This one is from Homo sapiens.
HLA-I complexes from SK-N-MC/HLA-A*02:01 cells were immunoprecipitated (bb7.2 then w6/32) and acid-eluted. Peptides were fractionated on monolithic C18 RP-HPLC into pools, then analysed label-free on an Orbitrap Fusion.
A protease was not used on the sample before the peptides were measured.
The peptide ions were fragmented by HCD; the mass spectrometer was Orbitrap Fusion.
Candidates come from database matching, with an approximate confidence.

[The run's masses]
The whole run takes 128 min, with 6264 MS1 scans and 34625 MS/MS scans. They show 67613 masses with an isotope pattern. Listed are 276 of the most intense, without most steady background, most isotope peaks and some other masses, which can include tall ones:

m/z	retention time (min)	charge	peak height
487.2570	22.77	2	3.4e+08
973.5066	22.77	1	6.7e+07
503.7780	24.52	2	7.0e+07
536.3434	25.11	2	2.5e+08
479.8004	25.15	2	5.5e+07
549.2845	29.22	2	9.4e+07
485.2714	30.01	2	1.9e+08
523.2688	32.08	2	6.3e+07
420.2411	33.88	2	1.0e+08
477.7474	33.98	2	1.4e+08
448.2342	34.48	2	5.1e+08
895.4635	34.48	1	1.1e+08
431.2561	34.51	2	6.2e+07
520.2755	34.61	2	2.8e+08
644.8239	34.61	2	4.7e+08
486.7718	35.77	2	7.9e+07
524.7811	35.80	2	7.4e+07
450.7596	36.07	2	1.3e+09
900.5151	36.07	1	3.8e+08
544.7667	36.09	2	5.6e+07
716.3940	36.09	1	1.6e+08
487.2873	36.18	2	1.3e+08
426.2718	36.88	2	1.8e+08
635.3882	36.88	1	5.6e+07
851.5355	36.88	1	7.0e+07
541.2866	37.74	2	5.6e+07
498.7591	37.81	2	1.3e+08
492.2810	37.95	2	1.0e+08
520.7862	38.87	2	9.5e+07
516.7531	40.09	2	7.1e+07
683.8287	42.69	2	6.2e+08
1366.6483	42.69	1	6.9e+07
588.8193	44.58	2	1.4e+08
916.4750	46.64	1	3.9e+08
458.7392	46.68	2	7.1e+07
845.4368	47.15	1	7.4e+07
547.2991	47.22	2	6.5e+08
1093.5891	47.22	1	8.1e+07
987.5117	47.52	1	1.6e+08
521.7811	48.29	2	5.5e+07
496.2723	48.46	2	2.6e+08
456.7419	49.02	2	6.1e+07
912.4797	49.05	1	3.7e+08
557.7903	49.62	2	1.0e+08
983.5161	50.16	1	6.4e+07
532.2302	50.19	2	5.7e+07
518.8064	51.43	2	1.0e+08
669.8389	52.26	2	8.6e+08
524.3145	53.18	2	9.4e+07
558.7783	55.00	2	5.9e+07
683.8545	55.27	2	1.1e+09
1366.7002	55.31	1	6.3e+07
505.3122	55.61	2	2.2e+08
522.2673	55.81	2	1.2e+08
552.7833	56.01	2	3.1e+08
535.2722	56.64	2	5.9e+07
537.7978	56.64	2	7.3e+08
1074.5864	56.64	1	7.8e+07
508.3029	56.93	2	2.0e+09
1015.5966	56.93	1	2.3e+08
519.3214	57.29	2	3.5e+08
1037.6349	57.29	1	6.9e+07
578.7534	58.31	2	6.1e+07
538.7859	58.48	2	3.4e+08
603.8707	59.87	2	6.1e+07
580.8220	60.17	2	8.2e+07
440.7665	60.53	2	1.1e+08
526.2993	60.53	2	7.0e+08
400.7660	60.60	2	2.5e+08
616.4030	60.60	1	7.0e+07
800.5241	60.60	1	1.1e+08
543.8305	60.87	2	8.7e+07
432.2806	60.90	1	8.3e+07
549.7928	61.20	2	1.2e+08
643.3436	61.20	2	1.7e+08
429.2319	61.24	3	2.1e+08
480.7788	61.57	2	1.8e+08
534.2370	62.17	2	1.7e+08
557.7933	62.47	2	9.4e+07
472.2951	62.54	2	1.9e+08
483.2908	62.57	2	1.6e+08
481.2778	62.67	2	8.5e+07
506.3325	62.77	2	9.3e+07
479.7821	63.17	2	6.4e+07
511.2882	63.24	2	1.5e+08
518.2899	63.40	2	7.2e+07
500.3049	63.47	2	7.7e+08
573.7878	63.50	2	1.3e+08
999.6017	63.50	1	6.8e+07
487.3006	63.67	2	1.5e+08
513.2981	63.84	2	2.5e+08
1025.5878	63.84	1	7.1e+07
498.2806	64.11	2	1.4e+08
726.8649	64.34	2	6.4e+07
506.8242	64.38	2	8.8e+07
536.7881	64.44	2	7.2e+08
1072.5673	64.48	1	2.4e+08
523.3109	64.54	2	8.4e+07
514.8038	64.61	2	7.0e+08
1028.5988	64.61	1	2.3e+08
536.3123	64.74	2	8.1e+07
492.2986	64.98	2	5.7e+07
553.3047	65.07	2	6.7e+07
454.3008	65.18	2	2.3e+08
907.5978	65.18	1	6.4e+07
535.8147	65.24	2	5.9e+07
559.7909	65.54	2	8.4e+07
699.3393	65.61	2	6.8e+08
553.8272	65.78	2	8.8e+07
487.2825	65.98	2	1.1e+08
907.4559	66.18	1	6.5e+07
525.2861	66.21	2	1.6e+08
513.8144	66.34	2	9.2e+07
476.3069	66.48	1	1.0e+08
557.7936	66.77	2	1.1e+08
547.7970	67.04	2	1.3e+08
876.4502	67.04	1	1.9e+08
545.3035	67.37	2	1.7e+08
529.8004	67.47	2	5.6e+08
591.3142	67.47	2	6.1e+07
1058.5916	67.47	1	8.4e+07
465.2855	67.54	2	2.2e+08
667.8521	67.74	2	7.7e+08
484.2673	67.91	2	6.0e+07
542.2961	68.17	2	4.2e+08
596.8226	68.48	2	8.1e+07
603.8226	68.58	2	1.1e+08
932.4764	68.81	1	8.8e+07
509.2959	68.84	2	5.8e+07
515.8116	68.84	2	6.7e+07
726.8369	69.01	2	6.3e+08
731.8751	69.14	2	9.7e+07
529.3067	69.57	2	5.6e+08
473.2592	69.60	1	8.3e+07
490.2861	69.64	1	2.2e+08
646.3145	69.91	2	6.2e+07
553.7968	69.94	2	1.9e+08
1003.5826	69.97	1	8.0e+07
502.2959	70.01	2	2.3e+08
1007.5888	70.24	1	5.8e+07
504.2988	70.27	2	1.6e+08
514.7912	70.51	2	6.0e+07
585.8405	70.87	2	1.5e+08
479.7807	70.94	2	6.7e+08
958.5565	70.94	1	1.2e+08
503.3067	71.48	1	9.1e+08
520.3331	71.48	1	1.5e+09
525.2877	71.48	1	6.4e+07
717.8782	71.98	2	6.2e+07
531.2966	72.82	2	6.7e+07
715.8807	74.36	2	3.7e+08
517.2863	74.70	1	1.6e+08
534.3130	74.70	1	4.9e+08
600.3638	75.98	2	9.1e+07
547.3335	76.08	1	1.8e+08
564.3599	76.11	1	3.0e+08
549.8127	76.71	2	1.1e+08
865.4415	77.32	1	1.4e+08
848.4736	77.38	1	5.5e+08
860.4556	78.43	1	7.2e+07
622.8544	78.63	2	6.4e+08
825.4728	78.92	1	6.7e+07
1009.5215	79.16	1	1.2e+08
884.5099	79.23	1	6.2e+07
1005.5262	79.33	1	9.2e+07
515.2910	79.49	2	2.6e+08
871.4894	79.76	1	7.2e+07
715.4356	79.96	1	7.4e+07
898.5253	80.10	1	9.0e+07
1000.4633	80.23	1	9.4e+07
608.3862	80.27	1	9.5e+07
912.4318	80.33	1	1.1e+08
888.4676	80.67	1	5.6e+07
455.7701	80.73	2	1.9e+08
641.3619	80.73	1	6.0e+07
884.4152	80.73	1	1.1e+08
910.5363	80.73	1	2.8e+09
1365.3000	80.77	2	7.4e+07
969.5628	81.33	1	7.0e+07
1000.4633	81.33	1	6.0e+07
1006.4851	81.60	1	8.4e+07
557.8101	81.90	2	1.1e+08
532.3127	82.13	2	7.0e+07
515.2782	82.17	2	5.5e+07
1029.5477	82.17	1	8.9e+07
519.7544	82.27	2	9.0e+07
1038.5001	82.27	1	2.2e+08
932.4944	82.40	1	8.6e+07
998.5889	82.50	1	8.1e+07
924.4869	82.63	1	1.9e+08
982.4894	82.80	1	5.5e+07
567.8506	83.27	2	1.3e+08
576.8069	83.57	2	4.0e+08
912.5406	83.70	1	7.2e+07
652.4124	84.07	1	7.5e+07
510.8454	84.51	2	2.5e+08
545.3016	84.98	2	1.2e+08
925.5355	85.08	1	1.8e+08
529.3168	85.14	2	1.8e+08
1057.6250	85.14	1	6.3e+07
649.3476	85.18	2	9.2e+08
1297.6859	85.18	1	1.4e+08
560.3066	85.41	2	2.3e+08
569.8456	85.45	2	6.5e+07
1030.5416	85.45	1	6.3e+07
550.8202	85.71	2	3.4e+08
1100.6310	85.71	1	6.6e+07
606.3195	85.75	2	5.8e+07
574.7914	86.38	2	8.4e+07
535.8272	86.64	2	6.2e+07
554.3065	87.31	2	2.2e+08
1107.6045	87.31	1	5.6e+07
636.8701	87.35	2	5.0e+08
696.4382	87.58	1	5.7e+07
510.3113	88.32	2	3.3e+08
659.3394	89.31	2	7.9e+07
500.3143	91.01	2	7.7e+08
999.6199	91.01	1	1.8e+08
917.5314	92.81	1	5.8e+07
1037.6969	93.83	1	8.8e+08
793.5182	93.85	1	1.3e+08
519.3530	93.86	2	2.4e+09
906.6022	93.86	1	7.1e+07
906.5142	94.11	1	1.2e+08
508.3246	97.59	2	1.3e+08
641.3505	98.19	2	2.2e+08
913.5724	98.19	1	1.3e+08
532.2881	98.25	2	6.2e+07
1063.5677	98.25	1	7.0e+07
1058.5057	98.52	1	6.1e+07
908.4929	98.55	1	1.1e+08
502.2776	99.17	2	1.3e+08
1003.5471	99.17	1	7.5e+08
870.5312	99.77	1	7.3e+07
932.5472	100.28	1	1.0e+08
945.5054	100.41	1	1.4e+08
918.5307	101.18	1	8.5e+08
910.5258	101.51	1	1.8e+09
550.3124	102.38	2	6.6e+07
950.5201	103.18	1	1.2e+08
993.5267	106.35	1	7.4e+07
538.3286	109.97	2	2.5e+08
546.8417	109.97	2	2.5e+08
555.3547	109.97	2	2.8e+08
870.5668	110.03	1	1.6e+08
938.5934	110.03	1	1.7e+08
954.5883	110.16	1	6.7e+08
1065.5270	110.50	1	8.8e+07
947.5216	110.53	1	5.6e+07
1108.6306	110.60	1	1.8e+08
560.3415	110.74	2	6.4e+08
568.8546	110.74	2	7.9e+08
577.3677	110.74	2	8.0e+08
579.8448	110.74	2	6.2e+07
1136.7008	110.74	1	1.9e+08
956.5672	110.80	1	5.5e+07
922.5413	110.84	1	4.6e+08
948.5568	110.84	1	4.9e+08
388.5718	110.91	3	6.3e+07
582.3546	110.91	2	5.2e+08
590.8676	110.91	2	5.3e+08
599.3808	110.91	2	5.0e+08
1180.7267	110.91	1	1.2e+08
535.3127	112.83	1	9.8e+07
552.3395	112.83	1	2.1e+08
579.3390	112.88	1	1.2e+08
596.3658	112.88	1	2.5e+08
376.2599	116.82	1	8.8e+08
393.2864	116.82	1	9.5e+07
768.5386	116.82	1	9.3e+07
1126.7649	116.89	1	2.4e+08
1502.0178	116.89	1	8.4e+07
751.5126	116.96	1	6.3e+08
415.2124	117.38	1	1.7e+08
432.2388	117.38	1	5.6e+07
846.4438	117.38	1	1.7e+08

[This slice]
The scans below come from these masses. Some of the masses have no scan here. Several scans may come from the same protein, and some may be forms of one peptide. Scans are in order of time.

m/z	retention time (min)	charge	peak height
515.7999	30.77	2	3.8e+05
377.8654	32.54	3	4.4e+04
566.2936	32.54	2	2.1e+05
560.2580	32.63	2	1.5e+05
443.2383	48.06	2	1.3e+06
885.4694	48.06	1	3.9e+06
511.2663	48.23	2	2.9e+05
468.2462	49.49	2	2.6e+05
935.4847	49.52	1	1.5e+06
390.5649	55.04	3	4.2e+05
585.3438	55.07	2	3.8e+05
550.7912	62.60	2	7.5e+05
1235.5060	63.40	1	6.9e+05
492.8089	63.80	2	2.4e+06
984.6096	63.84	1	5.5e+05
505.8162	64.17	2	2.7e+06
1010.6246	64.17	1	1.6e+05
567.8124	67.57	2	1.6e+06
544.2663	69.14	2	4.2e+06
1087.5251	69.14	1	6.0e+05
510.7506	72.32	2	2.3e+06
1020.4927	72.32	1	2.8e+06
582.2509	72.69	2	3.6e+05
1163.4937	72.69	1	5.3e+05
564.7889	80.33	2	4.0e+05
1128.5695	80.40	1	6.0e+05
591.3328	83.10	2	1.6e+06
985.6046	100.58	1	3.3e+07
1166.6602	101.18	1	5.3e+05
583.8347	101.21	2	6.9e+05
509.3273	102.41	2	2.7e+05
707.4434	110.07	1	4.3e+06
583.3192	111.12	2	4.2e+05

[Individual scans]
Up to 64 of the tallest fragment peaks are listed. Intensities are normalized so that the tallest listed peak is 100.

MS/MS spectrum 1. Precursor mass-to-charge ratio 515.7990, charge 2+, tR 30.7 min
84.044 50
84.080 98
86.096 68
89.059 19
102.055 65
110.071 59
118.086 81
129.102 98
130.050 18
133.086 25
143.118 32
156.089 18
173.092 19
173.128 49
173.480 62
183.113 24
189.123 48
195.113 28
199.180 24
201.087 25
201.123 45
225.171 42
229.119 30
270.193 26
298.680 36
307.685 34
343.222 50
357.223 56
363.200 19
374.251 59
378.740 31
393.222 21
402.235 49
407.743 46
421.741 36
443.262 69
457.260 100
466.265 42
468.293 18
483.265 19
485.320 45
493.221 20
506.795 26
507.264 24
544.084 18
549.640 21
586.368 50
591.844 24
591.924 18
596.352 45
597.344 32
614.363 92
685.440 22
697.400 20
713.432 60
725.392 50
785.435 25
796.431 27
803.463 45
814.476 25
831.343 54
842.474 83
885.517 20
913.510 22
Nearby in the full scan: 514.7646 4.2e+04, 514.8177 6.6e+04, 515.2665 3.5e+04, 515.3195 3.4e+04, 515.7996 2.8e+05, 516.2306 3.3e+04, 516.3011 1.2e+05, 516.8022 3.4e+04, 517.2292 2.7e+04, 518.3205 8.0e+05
Peptide call: RLSKEVEAV (prob. 99%)
From: 2-(3-amino-3-carboxypropyl)histidine synthase subunit 1 (DPH1, Q9BZG8)
Ions assigned:
b8²⁺ 457.26
K-NH3 immonium 84.08
b5 614.36
b7 842.47
y1 118.09
L/I immonium 86.10
E immonium 102.06
b6 713.43
b3 357.22
a5 586.37
E-H2O immonium 84.04
y2 189.12
b5-H2O 596.35
b4 485.32
b5-H2O²⁺ 298.68
b7²⁺ 421.74
b5²⁺ 307.69
precursor-H2O²⁺ 506.80
b2 270.19
a7 814.48
b8 913.51
a6 685.44
a8 885.52
b4-NH3 468.29

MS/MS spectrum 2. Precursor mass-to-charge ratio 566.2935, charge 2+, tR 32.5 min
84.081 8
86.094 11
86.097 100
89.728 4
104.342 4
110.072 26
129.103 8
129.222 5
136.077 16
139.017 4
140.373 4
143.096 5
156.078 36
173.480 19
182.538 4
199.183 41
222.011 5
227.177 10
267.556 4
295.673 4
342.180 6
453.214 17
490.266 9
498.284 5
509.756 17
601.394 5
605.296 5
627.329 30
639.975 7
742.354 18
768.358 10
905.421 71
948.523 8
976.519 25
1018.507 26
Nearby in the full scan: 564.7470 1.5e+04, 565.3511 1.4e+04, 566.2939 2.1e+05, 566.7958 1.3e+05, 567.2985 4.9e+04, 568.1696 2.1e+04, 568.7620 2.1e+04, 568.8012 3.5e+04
Peptide call: ILYDERSVH (prob. 99%)
From: Proteasome subunit alpha type-2 (PSMA2, P25787)
Ions assigned:
L/I immonium 86.10
y7 905.42
a2 199.18
y1 156.08
y5 627.33
y8 1018.51
H immonium 110.07
b8 976.52
y6 742.35
y7²⁺ 453.21
y8²⁺ 509.76
Y immonium 136.08
b2 227.18
a8 948.52
y3 342.18
y4 498.28

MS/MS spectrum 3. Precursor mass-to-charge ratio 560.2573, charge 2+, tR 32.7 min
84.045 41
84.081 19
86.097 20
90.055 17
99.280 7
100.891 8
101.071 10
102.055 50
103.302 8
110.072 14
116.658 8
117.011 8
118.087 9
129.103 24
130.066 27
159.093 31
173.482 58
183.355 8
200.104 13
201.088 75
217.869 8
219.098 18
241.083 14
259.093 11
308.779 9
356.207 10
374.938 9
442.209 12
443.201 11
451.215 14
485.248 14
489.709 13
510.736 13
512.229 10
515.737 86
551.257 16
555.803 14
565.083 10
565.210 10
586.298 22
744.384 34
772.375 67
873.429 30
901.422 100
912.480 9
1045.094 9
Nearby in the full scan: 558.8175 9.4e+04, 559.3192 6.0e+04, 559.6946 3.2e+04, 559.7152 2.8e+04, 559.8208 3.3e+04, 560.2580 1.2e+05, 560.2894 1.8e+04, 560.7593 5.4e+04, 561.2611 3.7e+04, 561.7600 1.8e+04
Peptide call: AQRETWEEA (prob. 99%)
From: Nucleotide triphosphate diphosphatase NUDT15 (NUDT15, Q9NV35)
Ions assigned:
b7 901.42
b8²⁺ 515.74
y2-H2O 201.09
b6 772.38
E immonium 102.06
E-H2O immonium 84.05
a6 744.38
W immonium 159.09
a7 873.43
b5 586.30
y2 219.10
y1 90.06
precursor-H2O²⁺ 551.26
b4 485.25
b7²⁺ 451.22
int EE-H2O 241.08
b2 200.10
b7-H2O²⁺ 442.21
int EE 259.09
b3 356.21
Q immonium 101.07

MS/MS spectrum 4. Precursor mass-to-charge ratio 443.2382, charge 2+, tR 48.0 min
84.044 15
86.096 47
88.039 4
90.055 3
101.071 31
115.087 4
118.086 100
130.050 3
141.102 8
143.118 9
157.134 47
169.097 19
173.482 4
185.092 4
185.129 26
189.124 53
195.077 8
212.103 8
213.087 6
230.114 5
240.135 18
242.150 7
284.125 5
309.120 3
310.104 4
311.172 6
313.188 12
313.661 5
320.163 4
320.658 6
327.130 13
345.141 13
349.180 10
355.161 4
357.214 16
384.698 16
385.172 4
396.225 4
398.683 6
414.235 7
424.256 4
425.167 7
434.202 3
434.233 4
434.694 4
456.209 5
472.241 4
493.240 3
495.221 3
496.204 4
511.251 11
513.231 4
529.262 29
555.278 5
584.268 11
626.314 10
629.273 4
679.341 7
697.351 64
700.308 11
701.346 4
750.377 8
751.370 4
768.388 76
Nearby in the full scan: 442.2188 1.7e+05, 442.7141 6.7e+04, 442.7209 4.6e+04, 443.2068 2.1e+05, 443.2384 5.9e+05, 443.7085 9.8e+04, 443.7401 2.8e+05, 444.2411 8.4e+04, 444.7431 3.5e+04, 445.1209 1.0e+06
Peptide call: ALQTDPAAV (prob. 99%)
From: Unconventional myosin-IXb (MYO9B, Q13459)
Ions assigned:
y1 118.09
b8 768.39
b7 697.35
y2 189.12
L/I immonium 86.10
a2 157.13
Q immonium 101.07
b5 529.26
b2 185.13
int PA 169.10
int PAA 240.14
y4 357.21
Q-NH3 immonium 84.04
int QTD 345.14
int QTD-H2O 327.13
b3 313.19
b5-H2O 511.25
b6 626.31
int PA-CO 141.10
b8-H2O 750.38
int QT-H2O 212.10
b7-H2O 679.34
b4 414.24
y3-H2O 242.15
int DP 213.09
int QT 230.11
int DPA 284.13
y6-H2O 555.28
y5 472.24
y7 701.35
D immonium 88.04
int TDPA 385.17
int DPAA 355.16
int DP-CO 185.09
b4-H2O 396.23
precursor-H2O²⁺ 434.23

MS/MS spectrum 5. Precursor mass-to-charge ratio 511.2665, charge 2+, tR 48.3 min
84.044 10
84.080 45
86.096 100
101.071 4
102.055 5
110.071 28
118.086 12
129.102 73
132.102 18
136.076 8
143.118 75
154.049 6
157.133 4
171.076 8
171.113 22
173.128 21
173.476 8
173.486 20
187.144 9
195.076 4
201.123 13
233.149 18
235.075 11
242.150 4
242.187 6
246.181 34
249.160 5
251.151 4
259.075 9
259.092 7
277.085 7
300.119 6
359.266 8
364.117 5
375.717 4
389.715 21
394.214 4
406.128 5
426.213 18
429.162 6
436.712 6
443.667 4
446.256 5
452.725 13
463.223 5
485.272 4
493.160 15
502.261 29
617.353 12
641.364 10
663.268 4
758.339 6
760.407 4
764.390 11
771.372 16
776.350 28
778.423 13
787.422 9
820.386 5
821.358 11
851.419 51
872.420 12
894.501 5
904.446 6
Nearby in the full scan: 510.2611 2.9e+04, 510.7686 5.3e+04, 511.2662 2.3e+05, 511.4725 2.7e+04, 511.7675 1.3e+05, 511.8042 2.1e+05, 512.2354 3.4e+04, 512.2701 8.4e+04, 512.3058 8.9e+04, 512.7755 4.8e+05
Peptide call: GLSM[+15.9949]EEIKV (prob. 99%)
From: Tubulin polyglutamylase TTLL5 (TTLL5, Q6EMB2)
Ions assigned:
L/I immonium 86.10
a2 143.12
y7 851.42
K-NH3 immonium 84.08
y2 246.18
precursor-H2O²⁺ 502.26
b7 776.35
b2 171.11
int LS-CO 173.13
y7²⁺ 426.21
int SM[+15.9949]EE 493.16
b8²⁺ 452.73
int LS 201.12
y1 118.09
y5 617.35
int SM[+15.9949] 235.08
y6 764.39
E-H2O immonium 84.04
int M[+15.9949]E-H2O 259.08
y7-CH4SO 787.42
y3 359.27
int EE 259.09
int M[+15.9949]E 277.09
int IK 242.19
b7-H2O 758.34
b8 904.45
E immonium 102.06
int SM[+15.9949]E 364.12
int M[+15.9949]EE 406.13
b6 663.27
y7-CH4SO²⁺ 394.21

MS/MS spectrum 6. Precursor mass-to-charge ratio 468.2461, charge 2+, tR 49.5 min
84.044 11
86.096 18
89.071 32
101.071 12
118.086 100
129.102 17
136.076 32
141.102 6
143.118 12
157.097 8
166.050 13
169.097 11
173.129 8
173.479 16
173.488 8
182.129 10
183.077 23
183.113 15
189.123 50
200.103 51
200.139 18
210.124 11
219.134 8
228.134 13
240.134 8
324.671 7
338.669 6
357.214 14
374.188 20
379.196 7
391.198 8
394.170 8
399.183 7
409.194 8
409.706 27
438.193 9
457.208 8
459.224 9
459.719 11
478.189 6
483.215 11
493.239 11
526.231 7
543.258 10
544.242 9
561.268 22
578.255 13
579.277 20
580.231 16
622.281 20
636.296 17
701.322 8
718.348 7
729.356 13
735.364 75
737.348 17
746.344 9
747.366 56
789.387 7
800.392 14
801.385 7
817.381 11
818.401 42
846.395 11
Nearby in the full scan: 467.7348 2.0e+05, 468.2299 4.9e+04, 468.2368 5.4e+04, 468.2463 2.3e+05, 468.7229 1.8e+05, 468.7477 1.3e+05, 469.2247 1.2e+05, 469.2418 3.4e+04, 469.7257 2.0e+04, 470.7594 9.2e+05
Peptide call: QVYTSPAAV (prob. 99%)
From: Probable E3 ubiquitin-protein ligase DTX2 (DTX2, Q86UW9)
Ions assigned:
y1 118.09
b7 747.37
y2 189.12
b8 818.40
Y immonium 136.08
b5-H2O 561.27
b5 579.28
a2 200.14
y4 357.21
b8-H2O 800.39
b2 228.13
b7-H2O 729.36
a1 101.07
Q-NH3 immonium 84.04
b2-H2O 210.12
b3 391.20
int PAA 240.13
b8-NH3 801.39

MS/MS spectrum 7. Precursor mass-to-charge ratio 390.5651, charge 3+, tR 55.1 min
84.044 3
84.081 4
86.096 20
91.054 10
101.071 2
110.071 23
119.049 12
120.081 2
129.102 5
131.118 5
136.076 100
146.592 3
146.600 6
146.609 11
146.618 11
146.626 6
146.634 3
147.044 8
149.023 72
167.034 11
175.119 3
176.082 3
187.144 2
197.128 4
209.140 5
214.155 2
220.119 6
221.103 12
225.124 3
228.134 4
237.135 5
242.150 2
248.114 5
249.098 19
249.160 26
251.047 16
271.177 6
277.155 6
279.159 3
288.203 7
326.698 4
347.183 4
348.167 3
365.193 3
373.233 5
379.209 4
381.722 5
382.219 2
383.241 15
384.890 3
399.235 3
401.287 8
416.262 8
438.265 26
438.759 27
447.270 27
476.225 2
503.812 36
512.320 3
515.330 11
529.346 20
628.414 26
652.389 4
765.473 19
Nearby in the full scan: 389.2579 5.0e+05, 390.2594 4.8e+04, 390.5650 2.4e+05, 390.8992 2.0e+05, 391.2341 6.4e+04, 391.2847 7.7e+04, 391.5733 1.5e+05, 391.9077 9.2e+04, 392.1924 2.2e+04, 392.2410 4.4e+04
Peptide call: YLQHVQIRL (prob. 99%)
From: Tubulin polyglutamylase TTLL5 (TTLL5, Q6EMB2)
Ions assigned:
Y immonium 136.08
y8²⁺ 503.81
y7-NH3²⁺ 438.76
y7²⁺ 447.27
a2 249.16
y5 628.41
H immonium 110.07
y4 529.35
L/I immonium 86.10
y6 765.47
y6²⁺ 383.24
y3 401.29
y2 288.20
b2 277.16
y2-NH3 271.18
int HV-CO 209.14
int HV 237.14
int VQ 228.13
int LQH 379.21
y4-NH3 512.32
int QHV 365.19
Q-NH3 immonium 84.04
precursor-NH3³⁺ 384.89
int LQ 242.15
int LQ-CO 214.16
Q immonium 101.07

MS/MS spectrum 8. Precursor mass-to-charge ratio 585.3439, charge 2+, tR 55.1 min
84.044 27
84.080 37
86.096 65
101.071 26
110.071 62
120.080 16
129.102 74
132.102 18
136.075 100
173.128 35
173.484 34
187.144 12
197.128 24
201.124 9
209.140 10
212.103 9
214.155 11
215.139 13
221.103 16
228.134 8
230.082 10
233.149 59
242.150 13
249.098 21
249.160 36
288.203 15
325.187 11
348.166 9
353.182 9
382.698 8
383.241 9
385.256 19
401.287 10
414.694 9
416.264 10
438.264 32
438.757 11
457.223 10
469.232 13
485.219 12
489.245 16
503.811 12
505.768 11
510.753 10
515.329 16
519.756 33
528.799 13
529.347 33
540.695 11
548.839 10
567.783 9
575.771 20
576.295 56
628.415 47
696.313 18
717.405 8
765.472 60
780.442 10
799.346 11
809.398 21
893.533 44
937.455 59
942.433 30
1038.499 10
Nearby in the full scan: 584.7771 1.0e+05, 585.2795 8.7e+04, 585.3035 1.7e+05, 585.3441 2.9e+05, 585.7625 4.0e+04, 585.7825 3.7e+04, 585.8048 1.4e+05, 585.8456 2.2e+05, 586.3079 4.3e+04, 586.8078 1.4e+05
The same neutral mass as scan 7, at another charge and at about the same time. Shared peaks include scan 7's y2, y3, y4, y5, y6, y6²⁺ and y8²⁺.
Peptide call: YLQHVQIRL (prob. 99%)
From: Tubulin polyglutamylase TTLL5 (TTLL5, Q6EMB2)
Ions assigned:
Y immonium 136.08
L/I immonium 86.10
H immonium 110.07
y6 765.47
y5 628.42
y7 893.53
a2 249.16
y4 529.35
Q-NH3 immonium 84.04
Q immonium 101.07
y1 132.10
y2 288.20
y8²⁺ 503.81
y7-NH3²⁺ 438.76
y3 401.29
y6²⁺ 383.24

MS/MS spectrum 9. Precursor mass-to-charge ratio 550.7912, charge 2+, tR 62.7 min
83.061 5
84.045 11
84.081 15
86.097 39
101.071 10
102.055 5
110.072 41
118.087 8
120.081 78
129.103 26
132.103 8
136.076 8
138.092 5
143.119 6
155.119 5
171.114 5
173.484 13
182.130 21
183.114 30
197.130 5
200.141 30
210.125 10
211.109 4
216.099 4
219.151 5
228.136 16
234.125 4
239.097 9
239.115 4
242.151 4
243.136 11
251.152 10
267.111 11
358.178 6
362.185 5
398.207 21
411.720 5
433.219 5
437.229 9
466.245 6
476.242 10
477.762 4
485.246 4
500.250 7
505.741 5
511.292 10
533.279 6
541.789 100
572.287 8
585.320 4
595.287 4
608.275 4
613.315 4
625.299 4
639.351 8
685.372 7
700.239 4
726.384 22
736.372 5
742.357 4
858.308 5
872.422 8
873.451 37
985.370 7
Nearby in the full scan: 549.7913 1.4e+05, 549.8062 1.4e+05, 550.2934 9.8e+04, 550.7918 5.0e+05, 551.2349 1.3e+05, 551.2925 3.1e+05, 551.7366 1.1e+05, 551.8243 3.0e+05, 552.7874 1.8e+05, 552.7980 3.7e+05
Peptide call: QVFSQLHEL (prob. 99%)
From: WD repeat-containing protein 81 (WDR81, Q562E7)
Ions assigned:
precursor-H2O²⁺ 541.79
F immonium 120.08
H immonium 110.07
L/I immonium 86.10
y7 873.45
a2 200.14
y6 726.38
y3 398.21
b2 228.14
E-H2O immonium 84.05
int HE 267.11
y2-H2O 243.14
int LH 251.15
a1 101.07
y4 511.29
b2-H2O 210.13
b8-H2O²⁺ 476.24
y7²⁺ 437.23
y1 132.10
y5 639.35
b5-H2O 572.29
b6-H2O 685.37
b3-NH3 358.18
int SQLH 466.25
b7-H2O²⁺ 411.72
E immonium 102.06
b2-NH3 211.11
int QL 242.15
int SQ 216.10
y8-H2O²⁺ 477.76
int HE-CO 239.12
b8²⁺ 485.25

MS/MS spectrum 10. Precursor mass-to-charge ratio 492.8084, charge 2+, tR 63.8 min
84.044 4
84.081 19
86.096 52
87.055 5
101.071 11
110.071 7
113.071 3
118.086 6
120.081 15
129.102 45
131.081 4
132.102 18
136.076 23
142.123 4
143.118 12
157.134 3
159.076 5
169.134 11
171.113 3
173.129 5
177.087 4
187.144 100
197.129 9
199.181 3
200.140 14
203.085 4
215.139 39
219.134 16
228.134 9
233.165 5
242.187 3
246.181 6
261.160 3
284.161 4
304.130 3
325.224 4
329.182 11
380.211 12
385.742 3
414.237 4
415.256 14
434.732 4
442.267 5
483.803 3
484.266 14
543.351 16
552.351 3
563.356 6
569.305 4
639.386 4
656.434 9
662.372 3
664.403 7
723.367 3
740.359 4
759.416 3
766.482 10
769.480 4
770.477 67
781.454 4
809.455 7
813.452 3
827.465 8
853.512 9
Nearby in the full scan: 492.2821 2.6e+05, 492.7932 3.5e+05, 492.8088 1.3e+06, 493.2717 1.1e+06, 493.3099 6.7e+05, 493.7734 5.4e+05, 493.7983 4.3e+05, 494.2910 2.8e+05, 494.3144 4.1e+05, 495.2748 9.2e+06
Peptide call: TLNIKPVSL (prob. 99%)
From: Protein PRR14L (PRR14L, Q5THK1)
Ions assigned:
a2 187.14
y7 770.48
L/I immonium 86.10
b2 215.14
K-NH3 immonium 84.08
y1 132.10
y5 543.35
y2 219.13
int LN-CO 200.14
y4 415.26
b3 329.18
b7 766.48
int LN 228.13
b2-H2O 197.13
b8 853.51
y6 656.43
b4 442.27
N immonium 87.06
int PVS 284.16
int KPV 325.22
y7²⁺ 385.74
b5-H2O 552.35
int IK 242.19
precursor-H2O²⁺ 483.80

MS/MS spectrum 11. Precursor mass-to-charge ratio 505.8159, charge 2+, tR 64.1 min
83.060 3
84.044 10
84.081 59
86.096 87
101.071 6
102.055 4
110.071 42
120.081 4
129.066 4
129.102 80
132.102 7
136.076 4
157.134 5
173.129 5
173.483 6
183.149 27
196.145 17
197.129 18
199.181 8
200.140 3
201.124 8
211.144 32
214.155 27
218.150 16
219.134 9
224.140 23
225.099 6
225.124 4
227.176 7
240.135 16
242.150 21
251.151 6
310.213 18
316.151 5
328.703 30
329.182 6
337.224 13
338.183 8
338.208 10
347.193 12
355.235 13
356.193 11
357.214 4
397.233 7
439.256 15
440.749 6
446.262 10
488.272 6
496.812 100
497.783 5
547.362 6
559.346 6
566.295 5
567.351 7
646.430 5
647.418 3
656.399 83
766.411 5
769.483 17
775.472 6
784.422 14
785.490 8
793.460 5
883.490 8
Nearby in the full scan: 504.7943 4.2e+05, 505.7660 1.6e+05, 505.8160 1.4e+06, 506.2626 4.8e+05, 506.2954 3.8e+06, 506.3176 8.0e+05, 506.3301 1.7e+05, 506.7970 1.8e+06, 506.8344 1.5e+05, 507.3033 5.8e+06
Peptide call: QLIPLVEKA (prob. 99%)
From: Ubiquitin carboxyl-terminal hydrolase isozyme L5 (UCHL5, Q9Y5K5)
Ions assigned:
precursor-H2O²⁺ 496.81
L/I immonium 86.10
y6 656.40
K-NH3 immonium 84.08
int IP 211.14
y6²⁺ 328.70
int IP-CO 183.15
a2 214.16
b2-H2O 224.14
b2 242.15
int PLV 310.21
y7 769.48
y2 218.15
int PLVE 439.26
b3 355.24
b3-H2O 337.22
y3 347.19
E-H2O immonium 84.04
y4 446.26
b3-NH3 338.21
int LI-CO 199.18
y2-NH3 201.12
int PLVEK 567.35
int LI 227.18
b7-H2O 775.47
y5 559.35
y3-H2O 329.18
b5-H2O 547.36
a1 101.07
b6-H2O 646.43
E immonium 102.06
b2-NH3 225.12
int VEK 357.21
b6-NH3 647.42
y2-H2O 200.14
Probable second peptide in the scan: KVSDILHSI/2 at m/z 506.30, with y1 132.10, y2 219.13, y3 356.19, y7 784.42, b7 793.46, y8 883.49

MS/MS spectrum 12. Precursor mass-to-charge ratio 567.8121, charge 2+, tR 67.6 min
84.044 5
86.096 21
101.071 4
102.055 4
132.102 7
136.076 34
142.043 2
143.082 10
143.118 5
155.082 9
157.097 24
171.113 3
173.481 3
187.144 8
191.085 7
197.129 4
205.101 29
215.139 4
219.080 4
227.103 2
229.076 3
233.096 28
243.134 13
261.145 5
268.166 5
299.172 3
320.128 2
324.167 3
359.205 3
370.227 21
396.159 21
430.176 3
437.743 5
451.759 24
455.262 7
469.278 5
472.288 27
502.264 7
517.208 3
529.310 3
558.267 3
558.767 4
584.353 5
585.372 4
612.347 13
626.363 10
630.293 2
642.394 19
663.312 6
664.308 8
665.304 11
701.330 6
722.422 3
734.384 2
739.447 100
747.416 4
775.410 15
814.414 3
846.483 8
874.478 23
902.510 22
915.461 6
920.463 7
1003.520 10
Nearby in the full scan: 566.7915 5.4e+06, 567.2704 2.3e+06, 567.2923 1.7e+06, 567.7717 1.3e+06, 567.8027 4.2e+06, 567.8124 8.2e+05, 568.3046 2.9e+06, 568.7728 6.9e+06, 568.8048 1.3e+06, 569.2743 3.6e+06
Peptide call: RLVNEYVEL (prob. 95%)
From: Protein zer-1 homolog (ZER1, Q7Z7L7)
Ions assigned:
Y immonium 136.08
b7 874.48
L/I immonium 86.10
b6 775.41
y2-H2O 243.13
b5 612.35
b8 1003.52
a7 846.48
y1 132.10
b8²⁺ 502.26
a5 584.35
y2 261.15
b7²⁺ 437.74
E-H2O immonium 84.04
E immonium 102.06
a6 747.42
Probable second peptide in the scan: TMYPGLPSRL/2 at m/z 567.80, with b2 233.10, b3 396.16, y4 472.29, y5 585.37, y6 642.39, y7 739.45, y8 902.51

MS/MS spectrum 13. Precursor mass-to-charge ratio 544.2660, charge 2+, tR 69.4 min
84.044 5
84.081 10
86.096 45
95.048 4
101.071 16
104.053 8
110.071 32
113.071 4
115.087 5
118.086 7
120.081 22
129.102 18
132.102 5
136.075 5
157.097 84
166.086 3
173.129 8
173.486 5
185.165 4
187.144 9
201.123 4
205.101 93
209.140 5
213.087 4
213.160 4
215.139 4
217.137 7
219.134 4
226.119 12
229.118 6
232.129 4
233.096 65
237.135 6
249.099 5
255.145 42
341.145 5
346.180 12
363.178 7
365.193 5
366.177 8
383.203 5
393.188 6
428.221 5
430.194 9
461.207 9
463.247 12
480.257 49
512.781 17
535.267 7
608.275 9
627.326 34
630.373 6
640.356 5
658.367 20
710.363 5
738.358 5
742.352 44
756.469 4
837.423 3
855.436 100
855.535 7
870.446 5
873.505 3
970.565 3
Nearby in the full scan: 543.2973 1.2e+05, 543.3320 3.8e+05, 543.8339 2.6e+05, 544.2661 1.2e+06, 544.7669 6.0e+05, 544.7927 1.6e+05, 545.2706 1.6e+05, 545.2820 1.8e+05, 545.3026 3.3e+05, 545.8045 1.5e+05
Peptide call: TMLDFPQHV (prob. 99%)
From: Neurolysin, mitochondrial (NLN, Q9BYT8)
Ions assigned:
y7 855.44
a2 205.10
b2 233.10
y4 480.26
L/I immonium 86.10
y6 742.35
y2 255.15
y5 627.33
H immonium 110.07
F immonium 120.08
Q immonium 101.07
b3 346.18
int PQ 226.12
b4 461.21
b5 608.28
y3-NH3 366.18
M immonium 104.05
int PQH 363.18
y1 118.09
int LD 229.12
y2-H2O 237.14
Q-NH3 immonium 84.04
y3-H2O 365.19
y7²⁺ 428.22
y3 383.20
int LD-CO 201.12
y7-H2O 837.42

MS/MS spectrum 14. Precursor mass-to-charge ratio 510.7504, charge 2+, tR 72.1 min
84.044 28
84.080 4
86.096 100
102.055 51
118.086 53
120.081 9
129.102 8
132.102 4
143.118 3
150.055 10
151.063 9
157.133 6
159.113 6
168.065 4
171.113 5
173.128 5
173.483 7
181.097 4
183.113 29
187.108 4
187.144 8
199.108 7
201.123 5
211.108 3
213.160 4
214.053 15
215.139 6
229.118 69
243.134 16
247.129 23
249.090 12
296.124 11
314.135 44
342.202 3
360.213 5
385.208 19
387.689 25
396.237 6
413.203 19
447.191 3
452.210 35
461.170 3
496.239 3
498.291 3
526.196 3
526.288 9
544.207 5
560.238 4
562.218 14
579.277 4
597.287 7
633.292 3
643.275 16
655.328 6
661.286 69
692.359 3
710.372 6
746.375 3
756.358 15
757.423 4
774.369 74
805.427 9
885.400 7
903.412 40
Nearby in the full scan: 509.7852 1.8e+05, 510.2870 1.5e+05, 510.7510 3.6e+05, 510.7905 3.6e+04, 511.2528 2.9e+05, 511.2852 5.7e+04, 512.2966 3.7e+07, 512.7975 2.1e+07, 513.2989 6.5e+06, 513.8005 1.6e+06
Peptide call: TM[+15.9949]PTDVLEV (prob. 99%)
From: Eukaryotic initiation factor 4A-II (EIF4A2, Q14240)
Ions assigned:
L/I immonium 86.10
b7 774.37
b6 661.29
y2-H2O 229.12
y1 118.09
E immonium 102.06
int PTD 314.14
b8 903.41
E-H2O immonium 84.04
y2 247.13
int PTDV 413.20
b6-H2O 643.28
int LE 243.13
b7-H2O 756.36
b5 562.22
b2 249.09
int PTD-H2O 296.12
int PTDVL 526.29
b8-H2O 885.40
b6-CH4SO 597.29
int PT 199.11
int PTDVLE 655.33
b7-CH4SO 710.37
int LE-CO 215.14
b5-H2O 544.21
int PT-CO 171.11
y3 360.21
int PT-H2O 181.10
int VL 213.16
a6 633.29
y3-H2O 342.20
b4 447.19
int M[+15.9949]PTD 461.17
a7 746.38

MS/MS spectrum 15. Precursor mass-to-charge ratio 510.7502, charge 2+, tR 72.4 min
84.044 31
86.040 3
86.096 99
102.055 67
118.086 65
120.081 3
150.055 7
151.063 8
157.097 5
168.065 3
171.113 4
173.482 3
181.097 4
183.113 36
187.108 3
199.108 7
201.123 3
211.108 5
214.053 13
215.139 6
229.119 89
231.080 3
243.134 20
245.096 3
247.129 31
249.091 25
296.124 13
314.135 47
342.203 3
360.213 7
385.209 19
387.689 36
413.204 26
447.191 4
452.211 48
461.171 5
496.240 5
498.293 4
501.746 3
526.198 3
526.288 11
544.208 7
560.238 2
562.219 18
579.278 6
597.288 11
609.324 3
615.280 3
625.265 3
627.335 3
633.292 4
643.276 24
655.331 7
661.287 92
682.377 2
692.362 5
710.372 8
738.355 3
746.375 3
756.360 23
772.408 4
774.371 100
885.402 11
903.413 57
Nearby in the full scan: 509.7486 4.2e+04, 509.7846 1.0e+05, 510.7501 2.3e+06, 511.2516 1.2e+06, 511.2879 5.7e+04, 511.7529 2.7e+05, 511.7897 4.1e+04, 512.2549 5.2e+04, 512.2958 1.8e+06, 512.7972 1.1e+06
The same precursor as scan 14 and at about the same time. Shared peaks include scan 14's b4, b5, b6, b7, b8, y1, y2 and y3.
Peptide call: TM[+15.9949]PTDVLEV (prob. 99%)
From: Eukaryotic initiation factor 4A-II (EIF4A2, Q14240)
Ions assigned:
b7 774.37
L/I immonium 86.10
b6 661.29
y2-H2O 229.12
E immonium 102.06
y1 118.09
b8 903.41
int PTD 314.14
y2 247.13
E-H2O immonium 84.04
int PTDV 413.20
b2 249.09
b6-H2O 643.28
b7-H2O 756.36
int LE 243.13
b5 562.22
int PTD-H2O 296.12
b8-H2O 885.40
b6-CH4SO 597.29
int PTDVL 526.29
b7-CH4SO 710.37
int PTDVLE 655.33
int PT 199.11
b5-H2O 544.21
y3 360.21
int LE-CO 215.14
int M[+15.9949]PTD 461.17
int PT-CO 171.11
y7 772.41
a6 633.29
int PT-H2O 181.10
b4 447.19
y3-H2O 342.20
a7 746.38
b2-H2O 231.08
precursor-H2O²⁺ 501.75
int M[+15.9949]P 245.10

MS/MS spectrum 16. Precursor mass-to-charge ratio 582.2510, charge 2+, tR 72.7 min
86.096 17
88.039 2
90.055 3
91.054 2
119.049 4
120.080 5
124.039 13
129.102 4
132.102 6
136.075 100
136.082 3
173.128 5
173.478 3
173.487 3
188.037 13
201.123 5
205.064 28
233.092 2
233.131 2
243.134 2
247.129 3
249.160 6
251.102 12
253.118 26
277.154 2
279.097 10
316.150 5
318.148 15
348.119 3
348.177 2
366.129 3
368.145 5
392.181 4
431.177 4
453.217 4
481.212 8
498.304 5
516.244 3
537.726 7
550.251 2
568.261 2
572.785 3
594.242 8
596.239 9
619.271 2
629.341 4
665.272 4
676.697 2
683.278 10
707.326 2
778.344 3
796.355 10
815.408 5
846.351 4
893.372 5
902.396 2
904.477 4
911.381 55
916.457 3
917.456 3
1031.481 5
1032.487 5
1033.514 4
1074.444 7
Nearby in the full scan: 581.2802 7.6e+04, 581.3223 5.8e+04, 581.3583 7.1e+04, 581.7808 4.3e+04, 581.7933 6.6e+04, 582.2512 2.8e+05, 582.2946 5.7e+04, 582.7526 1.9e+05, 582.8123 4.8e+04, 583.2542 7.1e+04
Peptide call: GM[+15.9949]IYDSLDYA (prob. 99%)
From: Small ribosomal subunit protein eS24 (RPS24, P62847)
Ions assigned:
Y immonium 136.08
b8 911.38
b2 205.06
y2 253.12
L/I immonium 86.10
b3 318.15
int YD-CO 251.10
b7 796.36
int YD 279.10
b5 596.24
b4 481.21
b9 1074.44
int IY-CO 249.16
y3 368.15
int SL-CO 173.13
int DSL 316.15
b8-H2O 893.37
int SL 201.12
int DSLD 431.18
int IYD 392.18
a4 453.22
y7 846.35
y1 90.06
b7-H2O 778.34
int YDS 366.13
int YDS-H2O 348.12
int IY 277.15
D immonium 88.04
y5-H2O 550.25
y5 568.26
b6-CH4SO 619.27
Probable second peptide in the scan: RLLDMGETDL/2 at m/z 581.79, with y1 132.10, y2 247.13, y3 348.18, b4 498.30, b5 629.34, b7 815.41, b8 916.46, b9 1031.48

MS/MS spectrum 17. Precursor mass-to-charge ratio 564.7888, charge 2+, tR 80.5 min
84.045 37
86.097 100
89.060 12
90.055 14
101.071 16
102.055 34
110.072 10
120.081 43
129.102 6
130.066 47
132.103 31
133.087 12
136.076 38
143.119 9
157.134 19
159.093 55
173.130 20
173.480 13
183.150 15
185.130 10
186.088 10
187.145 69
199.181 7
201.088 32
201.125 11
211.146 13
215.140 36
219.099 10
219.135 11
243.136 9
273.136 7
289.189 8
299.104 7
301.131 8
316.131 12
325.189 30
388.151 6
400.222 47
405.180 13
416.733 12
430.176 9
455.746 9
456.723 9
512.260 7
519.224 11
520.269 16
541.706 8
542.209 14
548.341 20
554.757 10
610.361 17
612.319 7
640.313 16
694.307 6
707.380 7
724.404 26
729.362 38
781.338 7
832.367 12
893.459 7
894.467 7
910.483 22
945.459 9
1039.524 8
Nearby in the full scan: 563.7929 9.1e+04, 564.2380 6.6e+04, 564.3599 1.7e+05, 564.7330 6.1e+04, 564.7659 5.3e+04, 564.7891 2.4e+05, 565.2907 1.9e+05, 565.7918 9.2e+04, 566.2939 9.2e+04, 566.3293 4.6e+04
Peptide call: TLGQPLNWEA (prob. 99%)
From: NAD-dependent protein deacetylase sirtuin-7 (SIRT7, Q9NRC8)
Ions assigned:
L/I immonium 86.10
a2 187.15
W immonium 159.09
b4 400.22
y6 729.36
E-H2O immonium 84.05
b2 215.14
E immonium 102.06
y2-H2O 201.09
int PLN 325.19
b7 724.40
b8 910.48
b6 610.36
Q immonium 101.07
int PLNWE 640.31
int PL-CO 183.15
y1 90.06
y3 405.18
int PL 211.15
int WE 316.13
y4 519.22
y2 219.10
int GQ 186.09
int NWE 430.18
int NW 301.13
b9 1039.52
b7-NH3 707.38
b8-NH3 isotope 894.47
int NW-CO 273.14
b8-NH3 893.46

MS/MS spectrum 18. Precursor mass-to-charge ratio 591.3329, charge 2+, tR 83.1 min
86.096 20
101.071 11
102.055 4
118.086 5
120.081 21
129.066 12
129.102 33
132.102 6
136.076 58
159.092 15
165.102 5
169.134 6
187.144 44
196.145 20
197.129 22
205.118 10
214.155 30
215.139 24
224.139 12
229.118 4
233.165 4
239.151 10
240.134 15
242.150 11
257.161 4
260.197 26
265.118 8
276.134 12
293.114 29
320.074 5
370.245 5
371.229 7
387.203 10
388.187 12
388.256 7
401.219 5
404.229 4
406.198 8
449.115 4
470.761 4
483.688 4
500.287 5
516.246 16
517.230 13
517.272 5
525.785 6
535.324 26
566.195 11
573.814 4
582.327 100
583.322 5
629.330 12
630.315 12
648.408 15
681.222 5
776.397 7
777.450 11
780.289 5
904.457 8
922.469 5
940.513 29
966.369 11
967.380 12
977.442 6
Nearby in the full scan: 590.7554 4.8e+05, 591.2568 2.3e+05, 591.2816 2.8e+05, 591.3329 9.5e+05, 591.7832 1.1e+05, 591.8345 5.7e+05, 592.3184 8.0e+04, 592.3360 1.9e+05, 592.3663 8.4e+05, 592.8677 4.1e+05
Peptide call: QIYEIFQKL (prob. 99%)
From: Eukaryotic initiation factor 4A-II (EIF4A2, Q14240)
Ions assigned:
precursor-H2O²⁺ 582.33
Y immonium 136.08
a2 214.16
int YE 293.11
y7 940.51
y4 535.32
y2 260.20
F immonium 120.08
L/I immonium 86.10
b4-H2O 516.25
y5 648.41
b4-NH3 517.23
b2-H2O 224.14
int FQ 276.13
b5-NH3 630.32
b3-NH3 388.19
b5-H2O 629.33
a1 101.07
b2 242.15
y6 777.45
b3-H2O 387.20
int YE-CO 265.12
b7-H2O 904.46
int IYE 406.20
y3 388.26
b6-H2O 776.40
y3-NH3 371.23
b8²⁺ 525.79
y1 132.10
y3-H2O 370.25
b8-NH3²⁺ 517.27
b7 922.47
y7²⁺ 470.76
int FQK 404.23
E immonium 102.06
int QK 257.16

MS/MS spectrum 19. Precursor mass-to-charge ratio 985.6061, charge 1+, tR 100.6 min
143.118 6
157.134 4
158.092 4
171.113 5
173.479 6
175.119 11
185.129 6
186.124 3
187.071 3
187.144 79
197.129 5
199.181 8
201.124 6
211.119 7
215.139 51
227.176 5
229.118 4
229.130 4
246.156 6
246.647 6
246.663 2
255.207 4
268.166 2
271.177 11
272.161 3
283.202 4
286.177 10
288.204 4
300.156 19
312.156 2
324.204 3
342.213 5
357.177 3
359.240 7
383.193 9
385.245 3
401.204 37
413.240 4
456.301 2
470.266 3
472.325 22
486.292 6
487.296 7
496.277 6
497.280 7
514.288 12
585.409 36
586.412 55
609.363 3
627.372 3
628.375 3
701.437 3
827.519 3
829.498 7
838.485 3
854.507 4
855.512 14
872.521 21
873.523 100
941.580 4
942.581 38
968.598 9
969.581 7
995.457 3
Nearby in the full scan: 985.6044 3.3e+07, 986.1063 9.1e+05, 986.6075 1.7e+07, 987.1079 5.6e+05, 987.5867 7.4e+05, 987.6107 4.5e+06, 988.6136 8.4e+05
Peptide call: TLADLLALR (prob. 30%); alternatively another sequence or form (prob. 70%)
From: Dynein axonemal heavy chain 11 (DNAH11, Q96DT5), if the peptide is right
Ions assigned:
a2 187.14
b2 215.14
b4 401.20
y5 585.41
y4 472.33
int LAD 300.16
b5 514.29
y1 175.12
b3 286.18
b4-H2O 383.19
y3 359.24
a5 486.29
b5-H2O 496.28
int LADL 413.24
y2 288.20
b6-H2O 609.36
b6 627.37

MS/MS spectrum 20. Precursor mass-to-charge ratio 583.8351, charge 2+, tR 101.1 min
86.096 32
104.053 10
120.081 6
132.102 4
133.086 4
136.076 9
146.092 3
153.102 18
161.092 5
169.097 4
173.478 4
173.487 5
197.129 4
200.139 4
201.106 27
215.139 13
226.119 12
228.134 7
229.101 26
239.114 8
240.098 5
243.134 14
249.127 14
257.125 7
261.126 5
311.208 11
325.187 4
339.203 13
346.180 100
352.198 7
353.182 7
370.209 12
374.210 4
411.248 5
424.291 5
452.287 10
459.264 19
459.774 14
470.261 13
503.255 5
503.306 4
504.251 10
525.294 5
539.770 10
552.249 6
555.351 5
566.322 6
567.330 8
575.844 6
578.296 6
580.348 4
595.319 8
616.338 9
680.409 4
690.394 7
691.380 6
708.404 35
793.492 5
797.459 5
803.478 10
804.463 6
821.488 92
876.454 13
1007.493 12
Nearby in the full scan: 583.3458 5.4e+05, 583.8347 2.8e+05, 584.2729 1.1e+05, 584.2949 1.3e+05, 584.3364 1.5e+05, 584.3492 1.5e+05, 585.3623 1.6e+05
Peptide call: QQLPAGILPMV (prob. 99%)
From: Double-stranded RNA-binding protein Staufen homolog 1 (STAU1, O95793)
Ions assigned:
y3 346.18
b8 821.49
b7 708.40
L/I immonium 86.10
int PM-CO 201.11
int PM 229.10
y4 459.26
y2 249.13
int QLP 339.20
b3 370.21
int PAG 226.12
int PAGIL 452.29
M immonium 104.05
b8-H2O 803.48
b6 595.32
a6 567.33
b2-H2O 239.11
b3-NH3 353.18
b7-H2O 690.39
b3-H2O 352.20
b2 257.13
b7-NH3 691.38
b6-NH3 578.30
b8-NH3 804.46
a8 793.49
b2-NH3 240.10
y8 797.46
a7 680.41
int PA 169.10

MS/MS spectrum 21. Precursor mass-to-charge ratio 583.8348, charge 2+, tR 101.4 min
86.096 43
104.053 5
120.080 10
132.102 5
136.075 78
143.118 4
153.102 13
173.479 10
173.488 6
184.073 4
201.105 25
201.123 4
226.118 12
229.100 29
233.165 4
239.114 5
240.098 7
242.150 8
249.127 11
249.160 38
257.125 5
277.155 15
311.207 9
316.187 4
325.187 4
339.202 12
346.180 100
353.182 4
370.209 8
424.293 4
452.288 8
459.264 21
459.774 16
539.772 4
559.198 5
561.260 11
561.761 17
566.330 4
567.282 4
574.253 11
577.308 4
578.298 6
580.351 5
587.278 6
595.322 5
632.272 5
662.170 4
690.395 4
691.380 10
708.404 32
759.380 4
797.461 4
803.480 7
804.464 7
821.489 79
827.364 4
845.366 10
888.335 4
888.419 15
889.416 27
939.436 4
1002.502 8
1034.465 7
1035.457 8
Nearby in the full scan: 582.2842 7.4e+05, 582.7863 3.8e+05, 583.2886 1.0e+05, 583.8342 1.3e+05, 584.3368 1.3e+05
Same precursor as scan 20 and at about the same time. Recurring here: that scan's b3, b6, b7, b8, y2, y3, y4 and y8.
Peptide call: QQLPAGILPMV (prob. 99%)
From: Double-stranded RNA-binding protein Staufen homolog 1 (STAU1, O95793)
Ions assigned:
y3 346.18
b8 821.49
L/I immonium 86.10
b7 708.40
int PM 229.10
int PM-CO 201.11
y4 459.26
int QLP 339.20
int PAG 226.12
y2 249.13
b7-NH3 691.38
int QL 242.15
b3 370.21
int PAGIL 452.29
b8-H2O 803.48
b8-NH3 804.46
b2-NH3 240.10
b6-NH3 578.30
b2-H2O 239.11
b6 595.32
M immonium 104.05
b2 257.13
b6-H2O 577.31
y8 797.46
b7-H2O 690.40
b3-NH3 353.18

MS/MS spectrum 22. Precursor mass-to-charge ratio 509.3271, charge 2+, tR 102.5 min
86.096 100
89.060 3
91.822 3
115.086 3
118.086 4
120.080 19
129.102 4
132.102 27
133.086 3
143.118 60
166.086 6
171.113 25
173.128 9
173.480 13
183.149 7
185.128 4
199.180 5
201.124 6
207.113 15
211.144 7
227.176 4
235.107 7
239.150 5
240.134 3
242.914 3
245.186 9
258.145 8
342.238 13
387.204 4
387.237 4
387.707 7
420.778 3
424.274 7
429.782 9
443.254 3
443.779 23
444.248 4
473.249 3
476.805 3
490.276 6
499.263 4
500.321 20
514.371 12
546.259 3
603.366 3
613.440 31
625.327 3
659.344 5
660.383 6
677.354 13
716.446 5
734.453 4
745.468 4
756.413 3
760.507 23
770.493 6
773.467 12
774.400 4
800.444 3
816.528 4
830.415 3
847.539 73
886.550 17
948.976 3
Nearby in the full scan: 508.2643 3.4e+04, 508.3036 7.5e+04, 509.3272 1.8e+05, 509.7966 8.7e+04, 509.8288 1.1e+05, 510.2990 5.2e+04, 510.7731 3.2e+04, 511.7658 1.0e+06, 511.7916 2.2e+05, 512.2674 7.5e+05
Peptide call: GLSFVRLLL (prob. 99%)
From: 2-(3-amino-3-carboxypropyl)histidine synthase subunit 1 (DPH1, Q9BZG8)
Ions assigned:
L/I immonium 86.10
y7 847.54
a2 143.12
y5 613.44
y1 132.10
b2 171.11
y6 760.51
b8²⁺ 443.78
precursor-H2O²⁺ 500.32
F immonium 120.08
b8 886.55
int SF-CO 207.11
b7 773.47
y4 514.37
int LS-CO 173.13
y2 245.19
b3 258.15
int SF 235.11
y7²⁺ 424.27
b6 660.38
int SFVR 490.28
int LS 201.12
a7 745.47
b7²⁺ 387.24
y2-H2O 227.18
b4-H2O 387.20
b3-H2O 240.13

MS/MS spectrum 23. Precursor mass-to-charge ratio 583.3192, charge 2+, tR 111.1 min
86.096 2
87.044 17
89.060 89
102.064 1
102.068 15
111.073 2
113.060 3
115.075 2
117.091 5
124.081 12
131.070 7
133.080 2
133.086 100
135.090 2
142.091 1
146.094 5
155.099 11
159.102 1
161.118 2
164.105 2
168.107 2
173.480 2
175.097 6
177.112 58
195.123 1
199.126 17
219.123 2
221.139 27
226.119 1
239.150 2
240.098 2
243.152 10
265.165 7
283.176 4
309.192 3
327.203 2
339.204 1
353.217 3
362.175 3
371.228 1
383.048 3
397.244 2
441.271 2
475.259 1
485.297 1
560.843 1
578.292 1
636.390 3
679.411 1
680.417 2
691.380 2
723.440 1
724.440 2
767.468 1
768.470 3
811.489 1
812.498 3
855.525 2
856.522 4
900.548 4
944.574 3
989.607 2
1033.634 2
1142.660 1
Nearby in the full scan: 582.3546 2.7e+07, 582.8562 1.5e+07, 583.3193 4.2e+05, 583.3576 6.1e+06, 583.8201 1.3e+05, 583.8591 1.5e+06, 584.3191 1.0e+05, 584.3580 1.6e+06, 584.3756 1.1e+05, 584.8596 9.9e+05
Peptide call: [-17.0265]-QQLPAGILPM[+15.9949]V (prob. 90%)
From: Double-stranded RNA-binding protein Staufen homolog 1 (STAU1, O95793)
Ions assigned:
y3 362.18
b7 691.38
L/I immonium 86.10
b2 240.10
b6 578.29
y4 475.26

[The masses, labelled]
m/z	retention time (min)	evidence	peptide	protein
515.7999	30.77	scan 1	RLSKEVEAV	DPH1
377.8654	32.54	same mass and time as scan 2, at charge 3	ILYDERSVH	PSMA2
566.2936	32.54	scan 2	ILYDERSVH	PSMA2
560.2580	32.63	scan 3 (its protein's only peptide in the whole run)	AQRETWEEA	NUDT15 (rests on one peptide)
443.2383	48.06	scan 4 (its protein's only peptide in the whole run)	ALQTDPAAV	MYO9B (rests on one peptide)
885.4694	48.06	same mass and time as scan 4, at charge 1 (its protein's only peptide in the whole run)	ALQTDPAAV	MYO9B (rests on one peptide)
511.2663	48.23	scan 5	GLSM[+15.9949]EEIKV	TTLL5
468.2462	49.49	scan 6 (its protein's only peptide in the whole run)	QVYTSPAAV	DTX2 (rests on one peptide)
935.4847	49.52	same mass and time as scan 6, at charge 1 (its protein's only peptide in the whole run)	QVYTSPAAV	DTX2 (rests on one peptide)
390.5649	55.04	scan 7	YLQHVQIRL	TTLL5
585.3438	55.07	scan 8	YLQHVQIRL	TTLL5
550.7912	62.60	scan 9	QVFSQLHEL	WDR81
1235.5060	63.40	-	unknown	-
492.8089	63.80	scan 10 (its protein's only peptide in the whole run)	TLNIKPVSL	PRR14L (rests on one peptide)
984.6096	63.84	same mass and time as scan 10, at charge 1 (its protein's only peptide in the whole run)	TLNIKPVSL	PRR14L (rests on one peptide)
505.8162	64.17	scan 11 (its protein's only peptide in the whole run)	QLIPLVEKA	UCHL5 (rests on one peptide)
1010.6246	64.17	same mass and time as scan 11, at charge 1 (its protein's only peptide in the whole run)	QLIPLVEKA	UCHL5 (rests on one peptide)
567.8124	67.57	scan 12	RLVNEYVEL	ZER1
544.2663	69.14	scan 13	TMLDFPQHV	NLN
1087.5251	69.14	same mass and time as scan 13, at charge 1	TMLDFPQHV	NLN
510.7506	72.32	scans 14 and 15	TM[+15.9949]PTDVLEV	EIF4A2
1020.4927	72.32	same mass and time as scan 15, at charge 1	TM[+15.9949]PTDVLEV	EIF4A2
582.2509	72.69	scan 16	GM[+15.9949]IYDSLDYA	RPS24
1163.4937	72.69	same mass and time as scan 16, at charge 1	GM[+15.9949]IYDSLDYA	RPS24
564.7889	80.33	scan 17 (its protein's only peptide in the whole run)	TLGQPLNWEA	SIRT7 (rests on one peptide)
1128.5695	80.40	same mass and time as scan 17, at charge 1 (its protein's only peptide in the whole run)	TLGQPLNWEA	SIRT7 (rests on one peptide)
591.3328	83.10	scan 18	QIYEIFQKL	EIF4A2
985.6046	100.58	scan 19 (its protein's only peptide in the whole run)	TLADLLALR (only a guess)	DNAH11, if the peptide is right (rests on one peptide)
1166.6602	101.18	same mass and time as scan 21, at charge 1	QQLPAGILPMV	STAU1
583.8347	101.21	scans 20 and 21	QQLPAGILPMV	STAU1
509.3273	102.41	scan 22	GLSFVRLLL	DPH1
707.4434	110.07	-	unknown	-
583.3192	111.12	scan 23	[-17.0265]-QQLPAGILPM[+15.9949]V	STAU1

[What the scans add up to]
- Scans 1 and 22: 2 peptides of 2-(3-amino-3-carboxypropyl)histidine synthase subunit 1 (DPH1, Q9BZG8). These scans cover residues 218-226 and 312-320 of its 438 residues.
- Scans 5, 7 and 8: 2 peptides of Tubulin polyglutamylase TTLL5 (TTLL5, Q6EMB2). These scans cover residues 460-468 and 683-691 of its 1281 residues.
- Scans 14, 15 and 18: 2 peptides of Eukaryotic initiation factor 4A-II (EIF4A2, Q14240). These scans cover residues 196-204 and 216-224 of its 407 residues.